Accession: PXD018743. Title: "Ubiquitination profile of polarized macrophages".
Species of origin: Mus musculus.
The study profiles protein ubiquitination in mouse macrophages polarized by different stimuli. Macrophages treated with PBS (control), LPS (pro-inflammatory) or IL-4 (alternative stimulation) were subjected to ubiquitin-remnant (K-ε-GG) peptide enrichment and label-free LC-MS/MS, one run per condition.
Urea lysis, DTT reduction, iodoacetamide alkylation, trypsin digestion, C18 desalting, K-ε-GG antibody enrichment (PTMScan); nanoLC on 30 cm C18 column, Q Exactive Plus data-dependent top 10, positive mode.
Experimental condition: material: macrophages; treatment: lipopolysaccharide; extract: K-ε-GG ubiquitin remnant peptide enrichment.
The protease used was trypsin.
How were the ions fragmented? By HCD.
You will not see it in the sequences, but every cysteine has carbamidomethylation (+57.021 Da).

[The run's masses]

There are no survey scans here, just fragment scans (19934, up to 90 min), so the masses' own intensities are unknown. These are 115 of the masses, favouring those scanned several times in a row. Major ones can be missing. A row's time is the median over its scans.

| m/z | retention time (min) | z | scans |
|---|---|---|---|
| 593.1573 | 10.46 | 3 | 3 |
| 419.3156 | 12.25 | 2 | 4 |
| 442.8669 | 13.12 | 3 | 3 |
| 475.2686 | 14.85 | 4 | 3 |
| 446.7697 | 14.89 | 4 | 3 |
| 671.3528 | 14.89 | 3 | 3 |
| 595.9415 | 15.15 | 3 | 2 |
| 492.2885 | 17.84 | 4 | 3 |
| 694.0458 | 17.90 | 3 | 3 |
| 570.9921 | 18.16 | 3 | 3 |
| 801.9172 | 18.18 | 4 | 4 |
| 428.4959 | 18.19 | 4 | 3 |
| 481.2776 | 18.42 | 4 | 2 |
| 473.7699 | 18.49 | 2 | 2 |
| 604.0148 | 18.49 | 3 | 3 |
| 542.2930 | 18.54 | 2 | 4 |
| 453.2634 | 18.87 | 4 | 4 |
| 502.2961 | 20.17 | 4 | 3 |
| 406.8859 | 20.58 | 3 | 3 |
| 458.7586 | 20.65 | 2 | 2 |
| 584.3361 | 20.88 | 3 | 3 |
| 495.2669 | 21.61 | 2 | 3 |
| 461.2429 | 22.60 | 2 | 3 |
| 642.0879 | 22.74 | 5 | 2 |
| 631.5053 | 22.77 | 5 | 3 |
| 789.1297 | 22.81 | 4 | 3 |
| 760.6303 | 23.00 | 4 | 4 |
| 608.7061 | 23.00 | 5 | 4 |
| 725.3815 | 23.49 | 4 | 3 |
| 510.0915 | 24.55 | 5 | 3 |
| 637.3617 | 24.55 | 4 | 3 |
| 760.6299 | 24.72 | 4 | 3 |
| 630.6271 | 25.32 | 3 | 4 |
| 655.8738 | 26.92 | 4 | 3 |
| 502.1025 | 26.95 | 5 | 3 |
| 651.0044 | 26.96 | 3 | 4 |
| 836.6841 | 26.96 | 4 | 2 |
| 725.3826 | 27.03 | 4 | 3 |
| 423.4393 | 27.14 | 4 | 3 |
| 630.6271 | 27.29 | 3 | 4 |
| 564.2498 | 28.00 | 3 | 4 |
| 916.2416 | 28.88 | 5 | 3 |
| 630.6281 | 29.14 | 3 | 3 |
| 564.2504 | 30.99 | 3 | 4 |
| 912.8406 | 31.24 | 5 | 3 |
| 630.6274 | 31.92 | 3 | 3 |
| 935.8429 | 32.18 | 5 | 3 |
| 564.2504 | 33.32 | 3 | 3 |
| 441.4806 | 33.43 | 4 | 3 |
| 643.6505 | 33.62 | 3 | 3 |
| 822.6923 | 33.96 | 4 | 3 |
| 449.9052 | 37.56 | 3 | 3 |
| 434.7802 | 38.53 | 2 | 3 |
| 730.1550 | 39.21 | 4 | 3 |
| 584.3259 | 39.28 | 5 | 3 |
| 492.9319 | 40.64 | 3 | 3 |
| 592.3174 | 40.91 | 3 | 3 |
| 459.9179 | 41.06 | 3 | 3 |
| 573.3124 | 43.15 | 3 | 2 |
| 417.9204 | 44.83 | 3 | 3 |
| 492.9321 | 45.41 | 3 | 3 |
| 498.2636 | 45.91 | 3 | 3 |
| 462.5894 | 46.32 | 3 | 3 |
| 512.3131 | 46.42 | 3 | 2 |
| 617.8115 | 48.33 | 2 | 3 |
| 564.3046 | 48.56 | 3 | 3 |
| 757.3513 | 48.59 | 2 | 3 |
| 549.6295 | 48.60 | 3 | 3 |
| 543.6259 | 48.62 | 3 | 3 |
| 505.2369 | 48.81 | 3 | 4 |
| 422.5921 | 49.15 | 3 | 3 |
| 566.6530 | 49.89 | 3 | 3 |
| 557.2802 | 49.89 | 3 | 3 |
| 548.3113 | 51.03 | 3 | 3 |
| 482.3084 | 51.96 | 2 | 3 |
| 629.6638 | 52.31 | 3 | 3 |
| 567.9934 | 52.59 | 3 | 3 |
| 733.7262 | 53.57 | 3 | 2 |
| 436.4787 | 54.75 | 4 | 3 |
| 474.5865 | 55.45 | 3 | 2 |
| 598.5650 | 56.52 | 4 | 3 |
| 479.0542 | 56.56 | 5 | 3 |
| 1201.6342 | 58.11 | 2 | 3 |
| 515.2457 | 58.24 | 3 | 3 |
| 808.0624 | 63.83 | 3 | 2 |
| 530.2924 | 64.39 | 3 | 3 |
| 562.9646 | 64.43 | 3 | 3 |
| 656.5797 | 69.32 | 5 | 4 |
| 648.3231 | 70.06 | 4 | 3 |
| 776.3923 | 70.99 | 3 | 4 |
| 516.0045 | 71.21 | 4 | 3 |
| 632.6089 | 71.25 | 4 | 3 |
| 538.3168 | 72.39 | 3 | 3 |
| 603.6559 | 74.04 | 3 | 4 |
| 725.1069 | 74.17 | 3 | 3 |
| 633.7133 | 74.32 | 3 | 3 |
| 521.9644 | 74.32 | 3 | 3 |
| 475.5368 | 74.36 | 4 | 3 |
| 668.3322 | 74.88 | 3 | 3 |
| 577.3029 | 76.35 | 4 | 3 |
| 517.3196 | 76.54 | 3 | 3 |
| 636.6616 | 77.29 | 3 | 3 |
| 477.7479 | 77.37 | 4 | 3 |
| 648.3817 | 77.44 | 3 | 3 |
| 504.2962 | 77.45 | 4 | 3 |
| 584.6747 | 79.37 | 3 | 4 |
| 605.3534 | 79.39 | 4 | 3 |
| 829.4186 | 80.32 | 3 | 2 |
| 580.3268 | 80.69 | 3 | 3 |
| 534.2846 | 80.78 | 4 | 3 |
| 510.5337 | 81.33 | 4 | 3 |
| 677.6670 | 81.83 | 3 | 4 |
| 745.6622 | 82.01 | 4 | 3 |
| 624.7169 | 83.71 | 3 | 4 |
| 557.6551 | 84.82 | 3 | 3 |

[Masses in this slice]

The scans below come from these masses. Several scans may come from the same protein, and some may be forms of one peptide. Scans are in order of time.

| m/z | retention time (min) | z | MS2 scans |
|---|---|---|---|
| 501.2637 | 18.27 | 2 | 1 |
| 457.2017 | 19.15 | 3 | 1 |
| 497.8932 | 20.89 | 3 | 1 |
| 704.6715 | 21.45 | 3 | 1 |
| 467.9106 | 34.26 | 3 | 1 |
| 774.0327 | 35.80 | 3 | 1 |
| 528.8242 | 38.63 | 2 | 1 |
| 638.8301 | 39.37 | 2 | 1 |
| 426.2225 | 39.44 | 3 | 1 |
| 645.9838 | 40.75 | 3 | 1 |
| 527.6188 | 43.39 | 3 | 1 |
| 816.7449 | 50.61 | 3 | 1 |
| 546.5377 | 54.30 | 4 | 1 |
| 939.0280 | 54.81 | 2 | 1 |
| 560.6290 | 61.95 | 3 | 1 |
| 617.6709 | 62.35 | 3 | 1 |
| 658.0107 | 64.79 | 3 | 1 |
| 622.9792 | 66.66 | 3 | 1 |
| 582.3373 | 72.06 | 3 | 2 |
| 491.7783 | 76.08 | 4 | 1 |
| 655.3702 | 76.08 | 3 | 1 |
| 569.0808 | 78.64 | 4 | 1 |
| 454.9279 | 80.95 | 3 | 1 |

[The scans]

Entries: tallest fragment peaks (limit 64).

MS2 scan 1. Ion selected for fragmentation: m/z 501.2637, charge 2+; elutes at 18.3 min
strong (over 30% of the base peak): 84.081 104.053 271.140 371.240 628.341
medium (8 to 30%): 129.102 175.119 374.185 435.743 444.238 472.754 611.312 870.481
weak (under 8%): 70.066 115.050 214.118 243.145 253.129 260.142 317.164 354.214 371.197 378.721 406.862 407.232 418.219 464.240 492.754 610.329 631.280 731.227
Candidate sequences:
1. MK[GG]QEPVR | 0.98
Fragment annotation: immonium P 70.066, immonium M 104.053, y(1) 175.119, y(3)-NH3 354.214, y(3) 371.240, b(2) 374.185, y(6)^2 435.743, precursor-NH3^2 492.754, y(5)-H2O 610.329, y(5)-NH3 611.312, y(5) 628.341, b(4) 631.280, y(6) 870.481

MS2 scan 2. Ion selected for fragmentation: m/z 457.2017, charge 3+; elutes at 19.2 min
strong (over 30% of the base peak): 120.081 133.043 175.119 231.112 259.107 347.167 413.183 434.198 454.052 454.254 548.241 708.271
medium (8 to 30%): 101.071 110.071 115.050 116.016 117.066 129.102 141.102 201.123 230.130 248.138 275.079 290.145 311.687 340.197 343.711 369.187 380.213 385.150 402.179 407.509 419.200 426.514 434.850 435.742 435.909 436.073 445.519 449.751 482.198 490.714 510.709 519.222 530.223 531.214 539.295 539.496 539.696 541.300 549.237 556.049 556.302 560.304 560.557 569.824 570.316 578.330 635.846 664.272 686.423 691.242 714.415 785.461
Candidate sequences:
1. QFGSK[GG]CNSGDR | 0.99
Fragment annotation: a(1) 101.071, immonium F 120.081, immonium C(cam) 133.043, y(1) 175.119, a(2) 248.138, b(2)-NH3 259.107, internal CN 275.079, y(2) 290.145, y(3) 347.167, b(4)-H2O 402.179, y(4) 434.198, y(8)-NH3^2 510.709, y(8)^2 519.222, y(5)-NH3 531.214, y(5) 548.241, y(6)-NH3 691.242, y(6) 708.271

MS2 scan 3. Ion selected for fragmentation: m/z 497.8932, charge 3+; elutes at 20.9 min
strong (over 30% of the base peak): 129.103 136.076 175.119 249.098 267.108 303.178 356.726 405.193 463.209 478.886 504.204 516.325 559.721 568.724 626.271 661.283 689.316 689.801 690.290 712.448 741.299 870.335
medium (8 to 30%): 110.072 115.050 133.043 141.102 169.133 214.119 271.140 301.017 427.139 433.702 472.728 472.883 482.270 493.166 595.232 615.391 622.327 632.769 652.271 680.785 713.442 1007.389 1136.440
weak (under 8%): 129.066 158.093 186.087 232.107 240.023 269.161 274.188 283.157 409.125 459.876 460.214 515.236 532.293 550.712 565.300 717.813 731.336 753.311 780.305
Candidate sequences:
1. LK[GG]EHEDYCGAR | 0.99
Fragment annotation: immonium H 110.072, internal GA 129.066, immonium C(cam) 133.043, immonium Y 136.076, y(1)-NH3 158.093, y(1) 175.119, y(4)^2 232.107, internal EH-H2O 249.098, internal EH 267.108, y(3) 303.178, b(6)^2 433.702, y(4) 463.209, y(8)^2 504.204, b(7)^2 515.236, y(9)-H2O^2 559.721, y(9)^2 568.724, b(4) 622.327, y(5) 626.271, y(10)-H2O^2 680.785, y(10)^2 689.801, y(6) 741.299, y(7) 870.335, y(8) 1007.389, y(9) 1136.440

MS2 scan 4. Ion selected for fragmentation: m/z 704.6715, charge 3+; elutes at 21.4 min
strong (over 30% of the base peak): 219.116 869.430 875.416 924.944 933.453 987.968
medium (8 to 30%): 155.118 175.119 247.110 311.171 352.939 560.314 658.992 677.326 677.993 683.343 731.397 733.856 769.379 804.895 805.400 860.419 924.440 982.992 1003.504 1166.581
Candidate sequences:
1. M[Oxidation]VQEAEK[GG]YKAEDEKQR | 0.98
Fragment annotation: y(1) 175.119, a(2) 219.116, b(2) 247.110, b(3)-CH4SO 311.171, y(4) 560.314, precursor-CH4SO^3 683.343, y(11)^2 769.379, y(12)^2 804.895, y(12)^2+i 805.400, y(13)-H2O^2 860.419, y(13)^2 869.430, y(7) 875.416, y(14)-H2O^2 924.440, y(14)-NH3^2 924.944, y(14)^2 933.453, y(15)^2 982.992, y(8) 1003.504, y(9) 1166.581

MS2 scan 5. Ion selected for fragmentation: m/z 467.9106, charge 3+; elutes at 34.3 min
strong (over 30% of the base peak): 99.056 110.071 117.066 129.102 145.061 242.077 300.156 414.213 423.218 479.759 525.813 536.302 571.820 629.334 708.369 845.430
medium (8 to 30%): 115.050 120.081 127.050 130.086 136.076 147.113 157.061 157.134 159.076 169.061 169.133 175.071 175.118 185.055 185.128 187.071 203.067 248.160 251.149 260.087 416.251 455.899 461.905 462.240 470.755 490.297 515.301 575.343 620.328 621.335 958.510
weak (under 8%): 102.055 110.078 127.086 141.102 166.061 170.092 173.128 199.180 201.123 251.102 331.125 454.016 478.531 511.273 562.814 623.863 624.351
Candidate sequences:
1. GSDALLHSMK[GG]TK | 0.99
Fragment annotation: immonium H 110.071, a(2) 117.066, b(2)-H2O 127.050, y(1)-H2O 129.102, y(1)-NH3 130.086, b(2) 145.061, y(1) 147.113, internal AL-CO 157.134, internal DA-CO 159.076, internal SD-CO 175.071, internal SD-H2O 185.055, internal AL 185.128, internal DA 187.071, internal SD 203.067, b(3)-H2O 242.077, y(2) 248.160, internal LH 251.149, b(3) 260.087, internal DAL 300.156, b(4) 331.125, y(6)-H2O^2 414.213, y(6)^2 423.218, precursor-H2O^3 461.905, precursor-H2O^3+i 462.240, y(7)-H2O^2 470.755, y(7)^2 479.759, y(3) 490.297, y(8)^2 536.302, y(9)-H2O^2 562.814, y(9)^2 571.820, y(10)-H2O^2 620.328, y(4) 621.335, y(10)^2 629.334, y(5) 708.369, y(6) 845.430, y(7) 958.510

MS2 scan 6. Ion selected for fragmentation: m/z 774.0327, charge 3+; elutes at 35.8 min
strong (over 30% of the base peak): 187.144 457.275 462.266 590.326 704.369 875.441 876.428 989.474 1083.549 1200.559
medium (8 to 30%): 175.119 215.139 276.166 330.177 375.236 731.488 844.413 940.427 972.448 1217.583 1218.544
Candidate sequences:
1. TLK[GG]SQGDMQDLNGNNQSVTR | 0.99
Fragment annotation: y(1) 175.119, a(2) 187.144, b(2) 215.139, y(2) 276.166, internal K[GG]S 330.177, y(3) 375.236, b(3) 457.275, y(4) 462.266, y(5) 590.326, y(6) 704.369, b(7) 844.413, y(8) 875.441, y(9)-NH3 972.448, y(9) 989.474, y(11)-NH3 1200.559, y(11) 1217.583, b(10) 1218.544

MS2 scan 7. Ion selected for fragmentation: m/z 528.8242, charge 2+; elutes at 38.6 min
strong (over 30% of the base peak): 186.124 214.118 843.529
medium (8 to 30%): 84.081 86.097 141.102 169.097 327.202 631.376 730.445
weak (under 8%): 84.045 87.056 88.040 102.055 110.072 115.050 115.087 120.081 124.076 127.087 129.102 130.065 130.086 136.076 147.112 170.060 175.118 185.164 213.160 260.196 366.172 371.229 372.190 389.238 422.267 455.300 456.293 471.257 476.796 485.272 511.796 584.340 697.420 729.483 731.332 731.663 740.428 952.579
Candidate sequences:
1. NVLVK[GG]ELK | 0.99
Fragment annotation: immonium E-H2O 84.045, immonium K-NH3 84.081, immonium L/I 86.097, a(1) 87.056, immonium E 102.055, y(1)-H2O 129.102, y(1)-NH3 130.086, y(1) 147.112, internal VL-CO 185.164, a(2) 186.124, internal VL 213.160, b(2) 214.118, y(2) 260.196, b(3) 327.202, y(3)-H2O 371.229, internal K[GG]E 372.190, y(3) 389.238, y(6)^2 422.267, internal LVK[GG] 455.300, internal VK[GG]E 471.257, internal K[GG]EL 485.272, internal LVK[GG]E 584.340, y(4) 631.376, y(5) 730.445, y(6) 843.529

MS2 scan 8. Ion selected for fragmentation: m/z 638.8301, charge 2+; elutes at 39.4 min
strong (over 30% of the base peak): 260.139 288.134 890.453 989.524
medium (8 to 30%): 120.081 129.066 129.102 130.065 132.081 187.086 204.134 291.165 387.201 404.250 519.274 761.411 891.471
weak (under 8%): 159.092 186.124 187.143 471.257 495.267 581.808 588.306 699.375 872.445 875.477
Candidate sequences:
1. TWVEK[GG]DISGK | 0.99
Fragment annotation: y(1)-H2O 129.102, immonium W 159.092, y(2)-H2O 186.124, y(2) 204.134, y(5)^2 260.139, b(2) 288.134, y(3) 291.165, b(3) 387.201, y(4) 404.250, internal VEK[GG] 471.257, y(8)^2 495.267, y(5) 519.274, y(9)^2 588.306, y(6) 761.411, y(7)-H2O 872.445, y(7) 890.453, y(8) 989.524

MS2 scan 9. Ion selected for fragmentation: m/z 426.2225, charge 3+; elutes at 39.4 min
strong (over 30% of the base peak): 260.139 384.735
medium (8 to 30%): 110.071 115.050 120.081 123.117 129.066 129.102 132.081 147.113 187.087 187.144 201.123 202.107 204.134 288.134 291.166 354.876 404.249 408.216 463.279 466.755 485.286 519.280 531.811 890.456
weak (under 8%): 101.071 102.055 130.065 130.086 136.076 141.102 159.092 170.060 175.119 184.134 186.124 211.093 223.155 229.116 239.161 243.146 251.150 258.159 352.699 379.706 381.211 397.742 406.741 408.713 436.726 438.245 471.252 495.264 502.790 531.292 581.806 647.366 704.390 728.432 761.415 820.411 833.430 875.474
Same neutral mass as scan 8, at another charge and at about the same time. Recurring here: that scan's y(2), y(3), y(4), y(5), y(5)^2, y(6), y(7) and y(8)^2.
Candidate sequences:
1. TWVEK[GG]DISGK | 0.99
Fragment annotation: immonium E 102.055, y(1)-H2O 129.102, y(1)-NH3 130.086, y(1) 147.113, immonium W 159.092, y(2)-H2O 186.124, y(2) 204.134, y(5)^2 260.139, b(2) 288.134, y(3) 291.166, y(6)^2 381.211, y(4) 404.249, y(7)-H2O^2 436.726, internal VEK[GG] 471.252, y(8)^2 495.264, y(5) 519.280, y(6) 761.415, y(7) 890.456

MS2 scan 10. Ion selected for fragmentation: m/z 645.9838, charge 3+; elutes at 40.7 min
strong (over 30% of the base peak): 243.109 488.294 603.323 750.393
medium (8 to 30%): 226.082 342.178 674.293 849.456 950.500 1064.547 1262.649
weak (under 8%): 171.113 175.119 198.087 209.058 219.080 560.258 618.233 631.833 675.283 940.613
Candidate sequences:
1. NQVAM[Oxidation]NPTNTVFDAK[GG]R | 0.99
Fragment annotation: internal VA 171.113, y(1) 175.119, internal AM[Oxidation] 219.080, b(2)-NH3 226.082, b(2) 243.109, b(3) 342.178, y(3) 488.294, b(5) 560.258, y(4) 603.323, y(10)^2 631.833, b(6) 674.293, y(5) 750.393, y(6) 849.456, y(7) 950.500, y(8) 1064.547, y(10) 1262.649

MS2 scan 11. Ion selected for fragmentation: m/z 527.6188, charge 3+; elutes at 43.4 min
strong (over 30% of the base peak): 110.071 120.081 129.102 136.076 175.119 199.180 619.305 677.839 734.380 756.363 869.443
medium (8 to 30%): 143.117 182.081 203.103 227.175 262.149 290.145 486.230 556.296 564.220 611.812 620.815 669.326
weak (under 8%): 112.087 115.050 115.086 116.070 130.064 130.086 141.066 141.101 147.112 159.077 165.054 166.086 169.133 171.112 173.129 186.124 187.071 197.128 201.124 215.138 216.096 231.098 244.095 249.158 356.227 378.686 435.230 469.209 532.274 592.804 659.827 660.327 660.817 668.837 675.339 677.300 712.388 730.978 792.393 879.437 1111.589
Candidate sequences:
1. LLNEK[GG]IHSLEDR | 0.99
Fragment annotation: immonium H 110.071, immonium R-NH3 112.087, internal SL-CO 173.129, y(1) 175.119, a(2) 199.180, internal SL 201.124, internal NE-CO 216.096, b(2) 227.175, internal NE 244.095, y(2) 290.145, internal K[GG]I 356.227, y(6)^2 378.686, y(7)^2 435.230, internal NEK[GG] 486.230, y(4) 532.274, y(8)^2 556.296, y(9)-H2O^2 611.812, y(5) 619.305, y(9)^2 620.815, y(10)-H2O^2 668.837, y(10)-NH3^2 669.326, y(10)^2 677.839, b(5) 712.388, y(11)^2 734.380, y(6) 756.363, y(7) 869.443, y(8) 1111.589

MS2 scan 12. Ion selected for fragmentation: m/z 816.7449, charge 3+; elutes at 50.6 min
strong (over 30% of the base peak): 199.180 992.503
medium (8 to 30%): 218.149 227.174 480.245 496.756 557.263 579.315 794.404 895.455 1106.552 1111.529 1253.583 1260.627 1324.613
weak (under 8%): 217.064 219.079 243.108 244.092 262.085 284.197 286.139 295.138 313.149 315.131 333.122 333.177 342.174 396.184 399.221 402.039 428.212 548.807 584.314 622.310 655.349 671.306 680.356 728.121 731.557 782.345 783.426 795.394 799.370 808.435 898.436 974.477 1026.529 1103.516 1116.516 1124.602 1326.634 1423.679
Candidate sequences:
1. LIGDAAK[GG]NQVAM[Oxidation]NPTNTVFDAK | 0.99
Fragment annotation: a(2) 199.180, y(2) 218.149, internal AM[Oxidation] 219.079, b(2) 227.174, internal NQ 243.108, internal GDA 244.092, internal M[Oxidation]N 262.085, b(3) 284.197, internal IGD 286.139, internal NPT-H2O 295.138, internal NPT 313.149, internal GDAA 315.131, internal AM[Oxidation]N 333.122, y(3) 333.177, internal NQV 342.174, b(4) 399.221, y(4) 480.245, y(9)^2 496.756, y(5) 579.315, internal K[GG]NQV 584.314, y(6) 680.356, b(7) 783.426, y(7) 794.404, y(8) 895.455, y(9) 992.503, y(10) 1106.552, y(20)^2 1111.529, b(10) 1124.602, y(11) 1253.583, y(12)-CH4SO 1260.627, y(12) 1324.613, y(13) 1423.679

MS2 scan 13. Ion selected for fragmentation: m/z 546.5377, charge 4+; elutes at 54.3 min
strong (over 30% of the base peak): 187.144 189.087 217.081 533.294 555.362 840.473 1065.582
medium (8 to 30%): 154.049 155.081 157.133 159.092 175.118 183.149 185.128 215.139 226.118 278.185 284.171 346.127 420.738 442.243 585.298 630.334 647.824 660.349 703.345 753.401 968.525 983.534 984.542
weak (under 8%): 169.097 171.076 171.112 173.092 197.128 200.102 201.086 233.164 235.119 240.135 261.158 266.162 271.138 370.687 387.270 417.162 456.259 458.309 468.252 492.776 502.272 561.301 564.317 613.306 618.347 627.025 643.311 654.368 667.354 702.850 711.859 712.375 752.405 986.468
Candidate sequences:
1. SEEAFLAQK[GG]PGAPLQAFHK | 0.99
Fragment annotation: a(2) 189.087, b(2) 217.081, internal PGA 226.118, y(2)-H2O 266.162, y(2) 284.171, b(3) 346.127, b(4) 417.162, y(7)^2 420.738, internal AQK[GG] 442.243, y(8)^2 456.259, internal QK[GG]P 468.252, y(4) 502.272, y(10)^2 533.294, y(5)-NH3 613.306, y(5) 630.334, y(11)^2 654.368, b(13)-H2O^2 711.859, y(7) 840.473, y(9) 968.525, y(10) 1065.582

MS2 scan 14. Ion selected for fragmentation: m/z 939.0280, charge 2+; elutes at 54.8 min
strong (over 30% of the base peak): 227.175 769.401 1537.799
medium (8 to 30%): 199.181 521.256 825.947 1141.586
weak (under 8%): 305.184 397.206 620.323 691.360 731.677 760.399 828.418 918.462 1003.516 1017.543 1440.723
Candidate sequences:
1. LLLPGELAK[GG]HAVSEGTK | 0.99
Fragment annotation: a(2) 199.181, b(2) 227.175, y(3) 305.184, internal LPGE 397.206, y(5) 521.256, y(6) 620.323, y(7) 691.360, y(14)-H2O^2 760.399, y(14)^2 769.401, y(15)^2 825.947, y(8) 828.418, y(10) 1141.586, y(13) 1440.723, y(14) 1537.799

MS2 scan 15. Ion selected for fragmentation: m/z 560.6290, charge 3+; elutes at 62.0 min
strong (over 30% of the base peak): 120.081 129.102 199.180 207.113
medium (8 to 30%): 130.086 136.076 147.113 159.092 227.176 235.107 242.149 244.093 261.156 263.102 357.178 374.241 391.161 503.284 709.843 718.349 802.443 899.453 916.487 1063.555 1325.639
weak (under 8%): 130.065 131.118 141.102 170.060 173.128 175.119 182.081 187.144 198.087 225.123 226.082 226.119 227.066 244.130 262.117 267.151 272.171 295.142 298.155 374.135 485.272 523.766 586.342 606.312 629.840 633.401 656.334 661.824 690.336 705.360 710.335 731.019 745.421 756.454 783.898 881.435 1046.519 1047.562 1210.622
Candidate sequences:
1. LLQDFFNGK[GG]ELNK | 0.99
Fragment annotation: immonium F 120.081, y(1)-H2O 129.102, y(1)-NH3 130.086, y(1) 147.113, a(2) 199.180, b(2) 227.176, internal DF-CO 235.107, internal LQ 242.149, internal QD 244.093, y(2)-NH3 244.130, y(2) 261.156, internal FN 262.117, internal DF 263.102, internal FF-CO 267.151, internal FF 295.142, internal LQD 357.178, y(3) 374.241, internal QDF 391.161, y(4)-H2O 485.272, y(4) 503.284, y(8)-NH3^2 523.766, y(11)-H2O^2 718.349, y(5) 745.421, y(12)^2 783.898, y(6) 802.443, y(7)-NH3 899.453, y(7) 916.487, y(8)-NH3 1046.519, y(8) 1063.555, y(9) 1210.622, y(10) 1325.639

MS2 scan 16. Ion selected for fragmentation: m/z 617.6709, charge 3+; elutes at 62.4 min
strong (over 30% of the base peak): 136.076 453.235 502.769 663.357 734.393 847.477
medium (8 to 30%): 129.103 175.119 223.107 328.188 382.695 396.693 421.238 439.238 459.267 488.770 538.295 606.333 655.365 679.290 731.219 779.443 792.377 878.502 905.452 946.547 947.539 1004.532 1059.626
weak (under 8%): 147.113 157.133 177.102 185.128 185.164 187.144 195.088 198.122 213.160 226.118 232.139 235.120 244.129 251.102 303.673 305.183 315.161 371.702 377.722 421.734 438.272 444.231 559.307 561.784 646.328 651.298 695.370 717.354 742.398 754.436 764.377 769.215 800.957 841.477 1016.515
Candidate sequences:
1. YSPHGHILVLAGFGNLR | 0.99
Fragment annotation: immonium Y 136.076, internal LA-CO 157.133, y(1) 175.119, internal LA 185.128, internal LV-CO 185.164, internal HG 195.088, internal LV 213.160, a(2) 223.107, internal PH 235.120, b(2) 251.102, y(5)^2 303.673, b(7)^2 396.693, b(8)-H2O^2 444.231, b(8)^2 453.235, y(4) 459.267, b(9)^2 502.769, b(10)^2 559.307, y(5) 606.333, y(6)-NH3 646.328, a(6) 651.298, internal PHGHIL 655.365, y(6) 663.357, b(6) 679.290, y(7) 734.393, b(7) 792.377, y(15)^2 800.957, y(8) 847.477, y(9) 946.547, b(9) 1004.532, y(10) 1059.626

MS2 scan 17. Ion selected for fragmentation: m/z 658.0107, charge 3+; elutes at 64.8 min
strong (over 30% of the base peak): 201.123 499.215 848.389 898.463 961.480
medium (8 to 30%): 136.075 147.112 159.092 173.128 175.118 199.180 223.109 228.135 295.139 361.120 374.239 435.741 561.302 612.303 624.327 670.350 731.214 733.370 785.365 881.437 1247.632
Candidate sequences:
1. DLK[GG]AENLLLDNNMNIK | 0.90
Fragment annotation: y(1) 147.112, a(2) 201.123, internal NL 228.135, y(3) 374.239, y(6) 733.370, b(6) 785.365, y(7) 848.389, b(7)-NH3 881.437, b(7) 898.463, y(8) 961.480

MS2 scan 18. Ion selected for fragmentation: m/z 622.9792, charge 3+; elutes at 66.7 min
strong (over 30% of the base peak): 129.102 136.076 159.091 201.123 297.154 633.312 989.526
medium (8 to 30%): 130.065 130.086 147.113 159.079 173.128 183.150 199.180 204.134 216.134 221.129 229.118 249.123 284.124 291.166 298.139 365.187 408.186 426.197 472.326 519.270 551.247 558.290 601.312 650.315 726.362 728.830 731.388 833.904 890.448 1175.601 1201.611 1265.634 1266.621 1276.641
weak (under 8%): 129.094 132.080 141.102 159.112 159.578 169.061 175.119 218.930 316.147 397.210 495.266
Against scan 9, this peptide measures about 590.27 Da heavier. Shared peaks include scan 9's y(1), y(2), y(3), y(5), y(7) and y(8)^2.
Candidate sequences:
1. EGGVTFTWVEK[GG]DISGK | 0.99
Fragment annotation: y(1)-H2O 129.102, y(1)-NH3 130.086, y(1) 147.113, a(2) 159.079, immonium W 159.091, b(2)-H2O 169.061, y(2) 204.134, y(3) 291.166, internal DIS-H2O 298.139, internal DIS 316.147, b(5)-H2O 426.197, y(8)^2 495.266, y(5) 519.270, internal K[GG]DIS 558.290, y(7) 890.448, y(8) 989.526, y(9) 1175.601, y(10) 1276.641

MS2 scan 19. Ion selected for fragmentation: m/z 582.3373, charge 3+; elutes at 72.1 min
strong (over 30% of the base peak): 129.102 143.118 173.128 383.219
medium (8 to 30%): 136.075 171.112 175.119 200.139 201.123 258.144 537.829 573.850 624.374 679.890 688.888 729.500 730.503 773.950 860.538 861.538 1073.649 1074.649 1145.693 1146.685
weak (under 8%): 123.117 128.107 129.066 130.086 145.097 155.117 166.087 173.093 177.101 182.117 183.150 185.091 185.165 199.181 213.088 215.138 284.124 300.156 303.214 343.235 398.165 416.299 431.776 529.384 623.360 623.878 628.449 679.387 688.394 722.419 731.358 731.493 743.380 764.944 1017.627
Candidate sequences:
1. SLGIETAGGVMTVLIKR | 0.70
2. SLGLETAGGVMTVLIKR | 0.30
The I/L forms fit the peaks equally well.
Fragment annotation for the leading candidate: internal AG 129.066, internal LG-CO 143.118, internal TA-CO 145.097, internal LG 171.112, internal TA 173.093, a(2) 173.128, y(1) 175.119, y(3)-NH3^2 200.139, b(2) 201.123, b(3) 258.144, internal GIE 300.156, y(2) 303.214, y(3) 416.299, y(4) 529.384, y(5) 628.449, y(13)-NH3^2 679.387, y(6) 729.500, y(7) 860.538, y(10) 1073.649

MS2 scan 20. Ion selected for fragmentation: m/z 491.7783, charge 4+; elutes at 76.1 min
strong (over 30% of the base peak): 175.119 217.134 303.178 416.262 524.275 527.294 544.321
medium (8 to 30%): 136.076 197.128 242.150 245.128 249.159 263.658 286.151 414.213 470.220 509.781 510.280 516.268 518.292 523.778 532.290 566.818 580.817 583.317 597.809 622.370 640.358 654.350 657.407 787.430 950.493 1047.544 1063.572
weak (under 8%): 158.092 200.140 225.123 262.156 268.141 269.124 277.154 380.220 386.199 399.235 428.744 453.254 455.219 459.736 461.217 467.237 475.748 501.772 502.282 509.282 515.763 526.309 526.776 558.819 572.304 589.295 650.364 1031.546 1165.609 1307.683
Candidate sequences:
1. YLHKFFNIPFLQLQR | 0.99
Fragment annotation: immonium Y 136.076, y(1)-NH3 158.092, y(1) 175.119, internal PF-CO 217.134, internal LQ 242.150, internal PF 245.128, a(2) 249.159, b(2) 277.154, y(2)-NH3 286.151, y(2) 303.178, y(3)-NH3 399.235, b(3) 414.213, y(3) 416.262, b(7)-NH3^2 467.237, b(7)^2 475.748, b(8)-NH3^2 523.778, y(4)-H2O 526.309, y(4)-NH3 527.294, b(8)^2 532.290, y(4) 544.321, b(9)-NH3^2 572.304, b(9)^2 580.817, b(10)^2 654.350, y(5) 657.407, b(7) 950.493, b(8) 1063.572, b(10) 1307.683

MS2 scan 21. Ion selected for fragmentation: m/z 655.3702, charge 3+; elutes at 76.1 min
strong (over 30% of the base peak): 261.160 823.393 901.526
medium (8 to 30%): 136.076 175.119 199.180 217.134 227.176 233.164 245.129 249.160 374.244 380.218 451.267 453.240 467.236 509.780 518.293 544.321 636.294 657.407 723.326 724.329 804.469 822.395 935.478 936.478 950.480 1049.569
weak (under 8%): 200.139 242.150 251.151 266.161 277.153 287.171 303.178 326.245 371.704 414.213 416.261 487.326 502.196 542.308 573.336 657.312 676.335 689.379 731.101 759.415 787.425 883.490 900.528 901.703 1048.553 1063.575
Same neutral mass as scan 20, at another charge and at about the same time. Recurring here: that scan's b(3), b(7), b(8), y(1), y(2), y(3), y(4) and y(5).
Candidate sequences:
1. YLHKFFNIPFLQLQR | 0.99
Fragment annotation: immonium Y 136.076, y(1) 175.119, internal PF-CO 217.134, internal FL-CO 233.164, internal LQ 242.150, internal PF 245.129, a(2) 249.160, internal LH 251.151, internal FL 261.160, internal HK 266.161, b(2) 277.153, y(2) 303.178, b(3) 414.213, y(3) 416.261, y(7)^2 451.267, b(7)-NH3^2 467.236, b(4) 542.308, y(4) 544.321, y(5) 657.407, b(5) 689.379, y(6) 804.469, y(7) 901.526, b(7) 950.480, b(8) 1063.575

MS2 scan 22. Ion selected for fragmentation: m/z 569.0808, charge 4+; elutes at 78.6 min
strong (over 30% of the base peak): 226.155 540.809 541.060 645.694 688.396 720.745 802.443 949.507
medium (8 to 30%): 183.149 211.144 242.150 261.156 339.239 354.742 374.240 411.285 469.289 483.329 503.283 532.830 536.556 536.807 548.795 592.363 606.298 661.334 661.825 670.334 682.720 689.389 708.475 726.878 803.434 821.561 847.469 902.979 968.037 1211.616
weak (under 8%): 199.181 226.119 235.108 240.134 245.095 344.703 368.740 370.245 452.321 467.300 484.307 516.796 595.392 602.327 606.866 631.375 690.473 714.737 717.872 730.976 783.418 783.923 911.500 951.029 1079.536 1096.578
Against scan 15, this peptide measures about 593.43 Da heavier. Shared peaks include that scan's y(2), y(3) and y(4).
Candidate sequences:
1. IPKIQKLLQDFFNGKELNK | 0.99
Fragment annotation: a(2) 183.149, b(2) 211.144, internal PK 226.155, internal IQ 242.150, y(2) 261.156, b(3) 339.239, y(6)^2 344.703, b(6)^2 354.742, internal KIQ 370.245, y(3) 374.240, b(7)^2 411.285, b(4) 452.321, internal PKIQ 467.300, internal IQKL 483.329, y(4) 503.283, y(18)^4 540.809, y(18)^4+i 541.060, y(9)^2 548.795, internal PKIQK 595.392, y(5) 631.375, y(16)^3 645.694, y(11)-H2O^2 661.334, y(11)-NH3^2 661.825, y(11)^2 670.334, y(6) 688.396, b(6)-H2O 690.473, b(6) 708.475, y(12)-H2O^2 717.872, y(18)^3 720.745, y(12)^2 726.878, y(13)^2 783.418, y(13)^2+i 783.923, y(7) 802.443, b(7) 821.561, y(14)^2 847.469, y(15)-NH3^2 902.979, y(15)^2 911.500, y(8) 949.507, y(16)^2 968.037, y(9) 1096.578, y(10) 1211.616

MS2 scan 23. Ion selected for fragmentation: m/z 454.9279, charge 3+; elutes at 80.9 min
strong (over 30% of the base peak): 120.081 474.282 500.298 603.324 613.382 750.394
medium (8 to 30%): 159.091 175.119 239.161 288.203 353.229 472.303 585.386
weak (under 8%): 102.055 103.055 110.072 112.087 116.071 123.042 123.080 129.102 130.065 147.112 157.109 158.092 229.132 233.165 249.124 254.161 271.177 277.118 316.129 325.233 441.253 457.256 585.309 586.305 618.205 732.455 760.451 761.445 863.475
Candidate sequences:
1. RPVFIFEWLR | 0.99
Fragment annotation: immonium E 102.055, immonium R-NH3 112.087, immonium F 120.081, y(1)-H2O 157.109, y(1)-NH3 158.092, immonium W 159.091, y(1) 175.119, y(3)-NH3^2 229.132, internal FE-CO 249.124, b(2) 254.161, y(2)-NH3 271.177, internal FE 277.118, y(2) 288.203, internal EW 316.129, a(3) 325.233, b(3) 353.229, y(3)-NH3 457.256, a(4) 472.303, y(3) 474.282, b(4) 500.298, y(4)-H2O 585.309, a(5) 585.386, y(4)-NH3 586.305, y(4) 603.324, b(5) 613.382, a(6) 732.455, y(5) 750.394, b(6) 760.451, y(6) 863.475

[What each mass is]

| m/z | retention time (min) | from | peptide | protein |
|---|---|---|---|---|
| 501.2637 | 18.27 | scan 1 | MK[GG]QEPVR | Rhob (or a close relative) |
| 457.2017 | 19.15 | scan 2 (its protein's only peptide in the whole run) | QFGSK[GG]CNSGDR | Spryd3 (rests on one peptide) |
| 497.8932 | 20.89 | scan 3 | LK[GG]EHEDYCGAR | Trafd1 |
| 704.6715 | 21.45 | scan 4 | M[Oxidation]VQEAEK[GG]YKAEDEKQR | Hspa8 |
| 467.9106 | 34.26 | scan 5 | GSDALLHSMK[GG]TK | Dennd1c |
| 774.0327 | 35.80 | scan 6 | TLK[GG]SQGDMQDLNGNNQSVTR | Stat3 |
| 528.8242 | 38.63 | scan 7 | NVLVK[GG]ELK | Trafd1 |
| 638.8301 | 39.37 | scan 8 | TWVEK[GG]DISGK | Stat3 |
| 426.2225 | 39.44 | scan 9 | TWVEK[GG]DISGK | Stat3 |
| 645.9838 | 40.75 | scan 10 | NQVAM[Oxidation]NPTNTVFDAK[GG]R | Hspa8 |
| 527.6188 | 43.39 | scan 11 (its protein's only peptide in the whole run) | LLNEK[GG]IHSLEDR | Emilin2 (rests on one peptide) |
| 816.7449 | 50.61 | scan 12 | LIGDAAK[GG]NQVAM[Oxidation]NPTNTVFDAK | Hspa8 |
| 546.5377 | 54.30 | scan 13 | SEEAFLAQK[GG]PGAPLQAFHK | Dennd1c |
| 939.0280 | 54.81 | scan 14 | LLLPGELAK[GG]HAVSEGTK | H2bc4 (or a close relative) |
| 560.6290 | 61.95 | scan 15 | LLQDFFNGK[GG]ELNK | Hspa8 (or a close relative) |
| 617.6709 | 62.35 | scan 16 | YSPHGHILVLAGFGNLR | Eif2a |
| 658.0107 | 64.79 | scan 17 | DLK[GG]AENLLLDNNMNIK | Sik2 |
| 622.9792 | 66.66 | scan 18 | EGGVTFTWVEK[GG]DISGK | Stat3 |
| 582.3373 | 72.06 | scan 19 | SLGIETAGGVMTVLIKR (I or L uncertain) | Hspa8 (or a close relative) |
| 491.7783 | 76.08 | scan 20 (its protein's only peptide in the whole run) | YLHKFFNIPFLQLQR | Rabl6 (rests on one peptide) |
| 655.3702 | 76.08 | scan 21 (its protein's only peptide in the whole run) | YLHKFFNIPFLQLQR | Rabl6 (rests on one peptide) |
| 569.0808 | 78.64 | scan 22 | IPKIQKLLQDFFNGKELNK | Hspa8 (or a close relative) |
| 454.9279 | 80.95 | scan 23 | RPVFIFEWLR | Heatr5b |

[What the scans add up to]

- Scans 3 and 7: 2 peptides of TRAF-type zinc finger domain-containing protein 1 (Trafd1, Q3UDK1). These scans cover residues 102-112 and 122-129 of its 580 residues.
- Scans 4, 10, 12, 15, 19 and 22: 6 peptides of Heat shock cognate 71 kDa protein (Hspa8, P63017). These scans cover residues 50-72, 343-361, 400-416 and 518-533 of its 646 residues. 3 of the peptides could also come from a close relative.
- Scans 5 and 13: 2 peptides of DENN domain-containing protein 1C (Dennd1c, Q8CFK6). These scans cover residues 358-376 and 433-444 of its 786 residues.
- Scans 6, 8, 9 and 18: 3 peptides of Signal transducer and activator of transcription 3 (Stat3, P42227). These scans cover residues 178-197 and 616-631 of its 770 residues.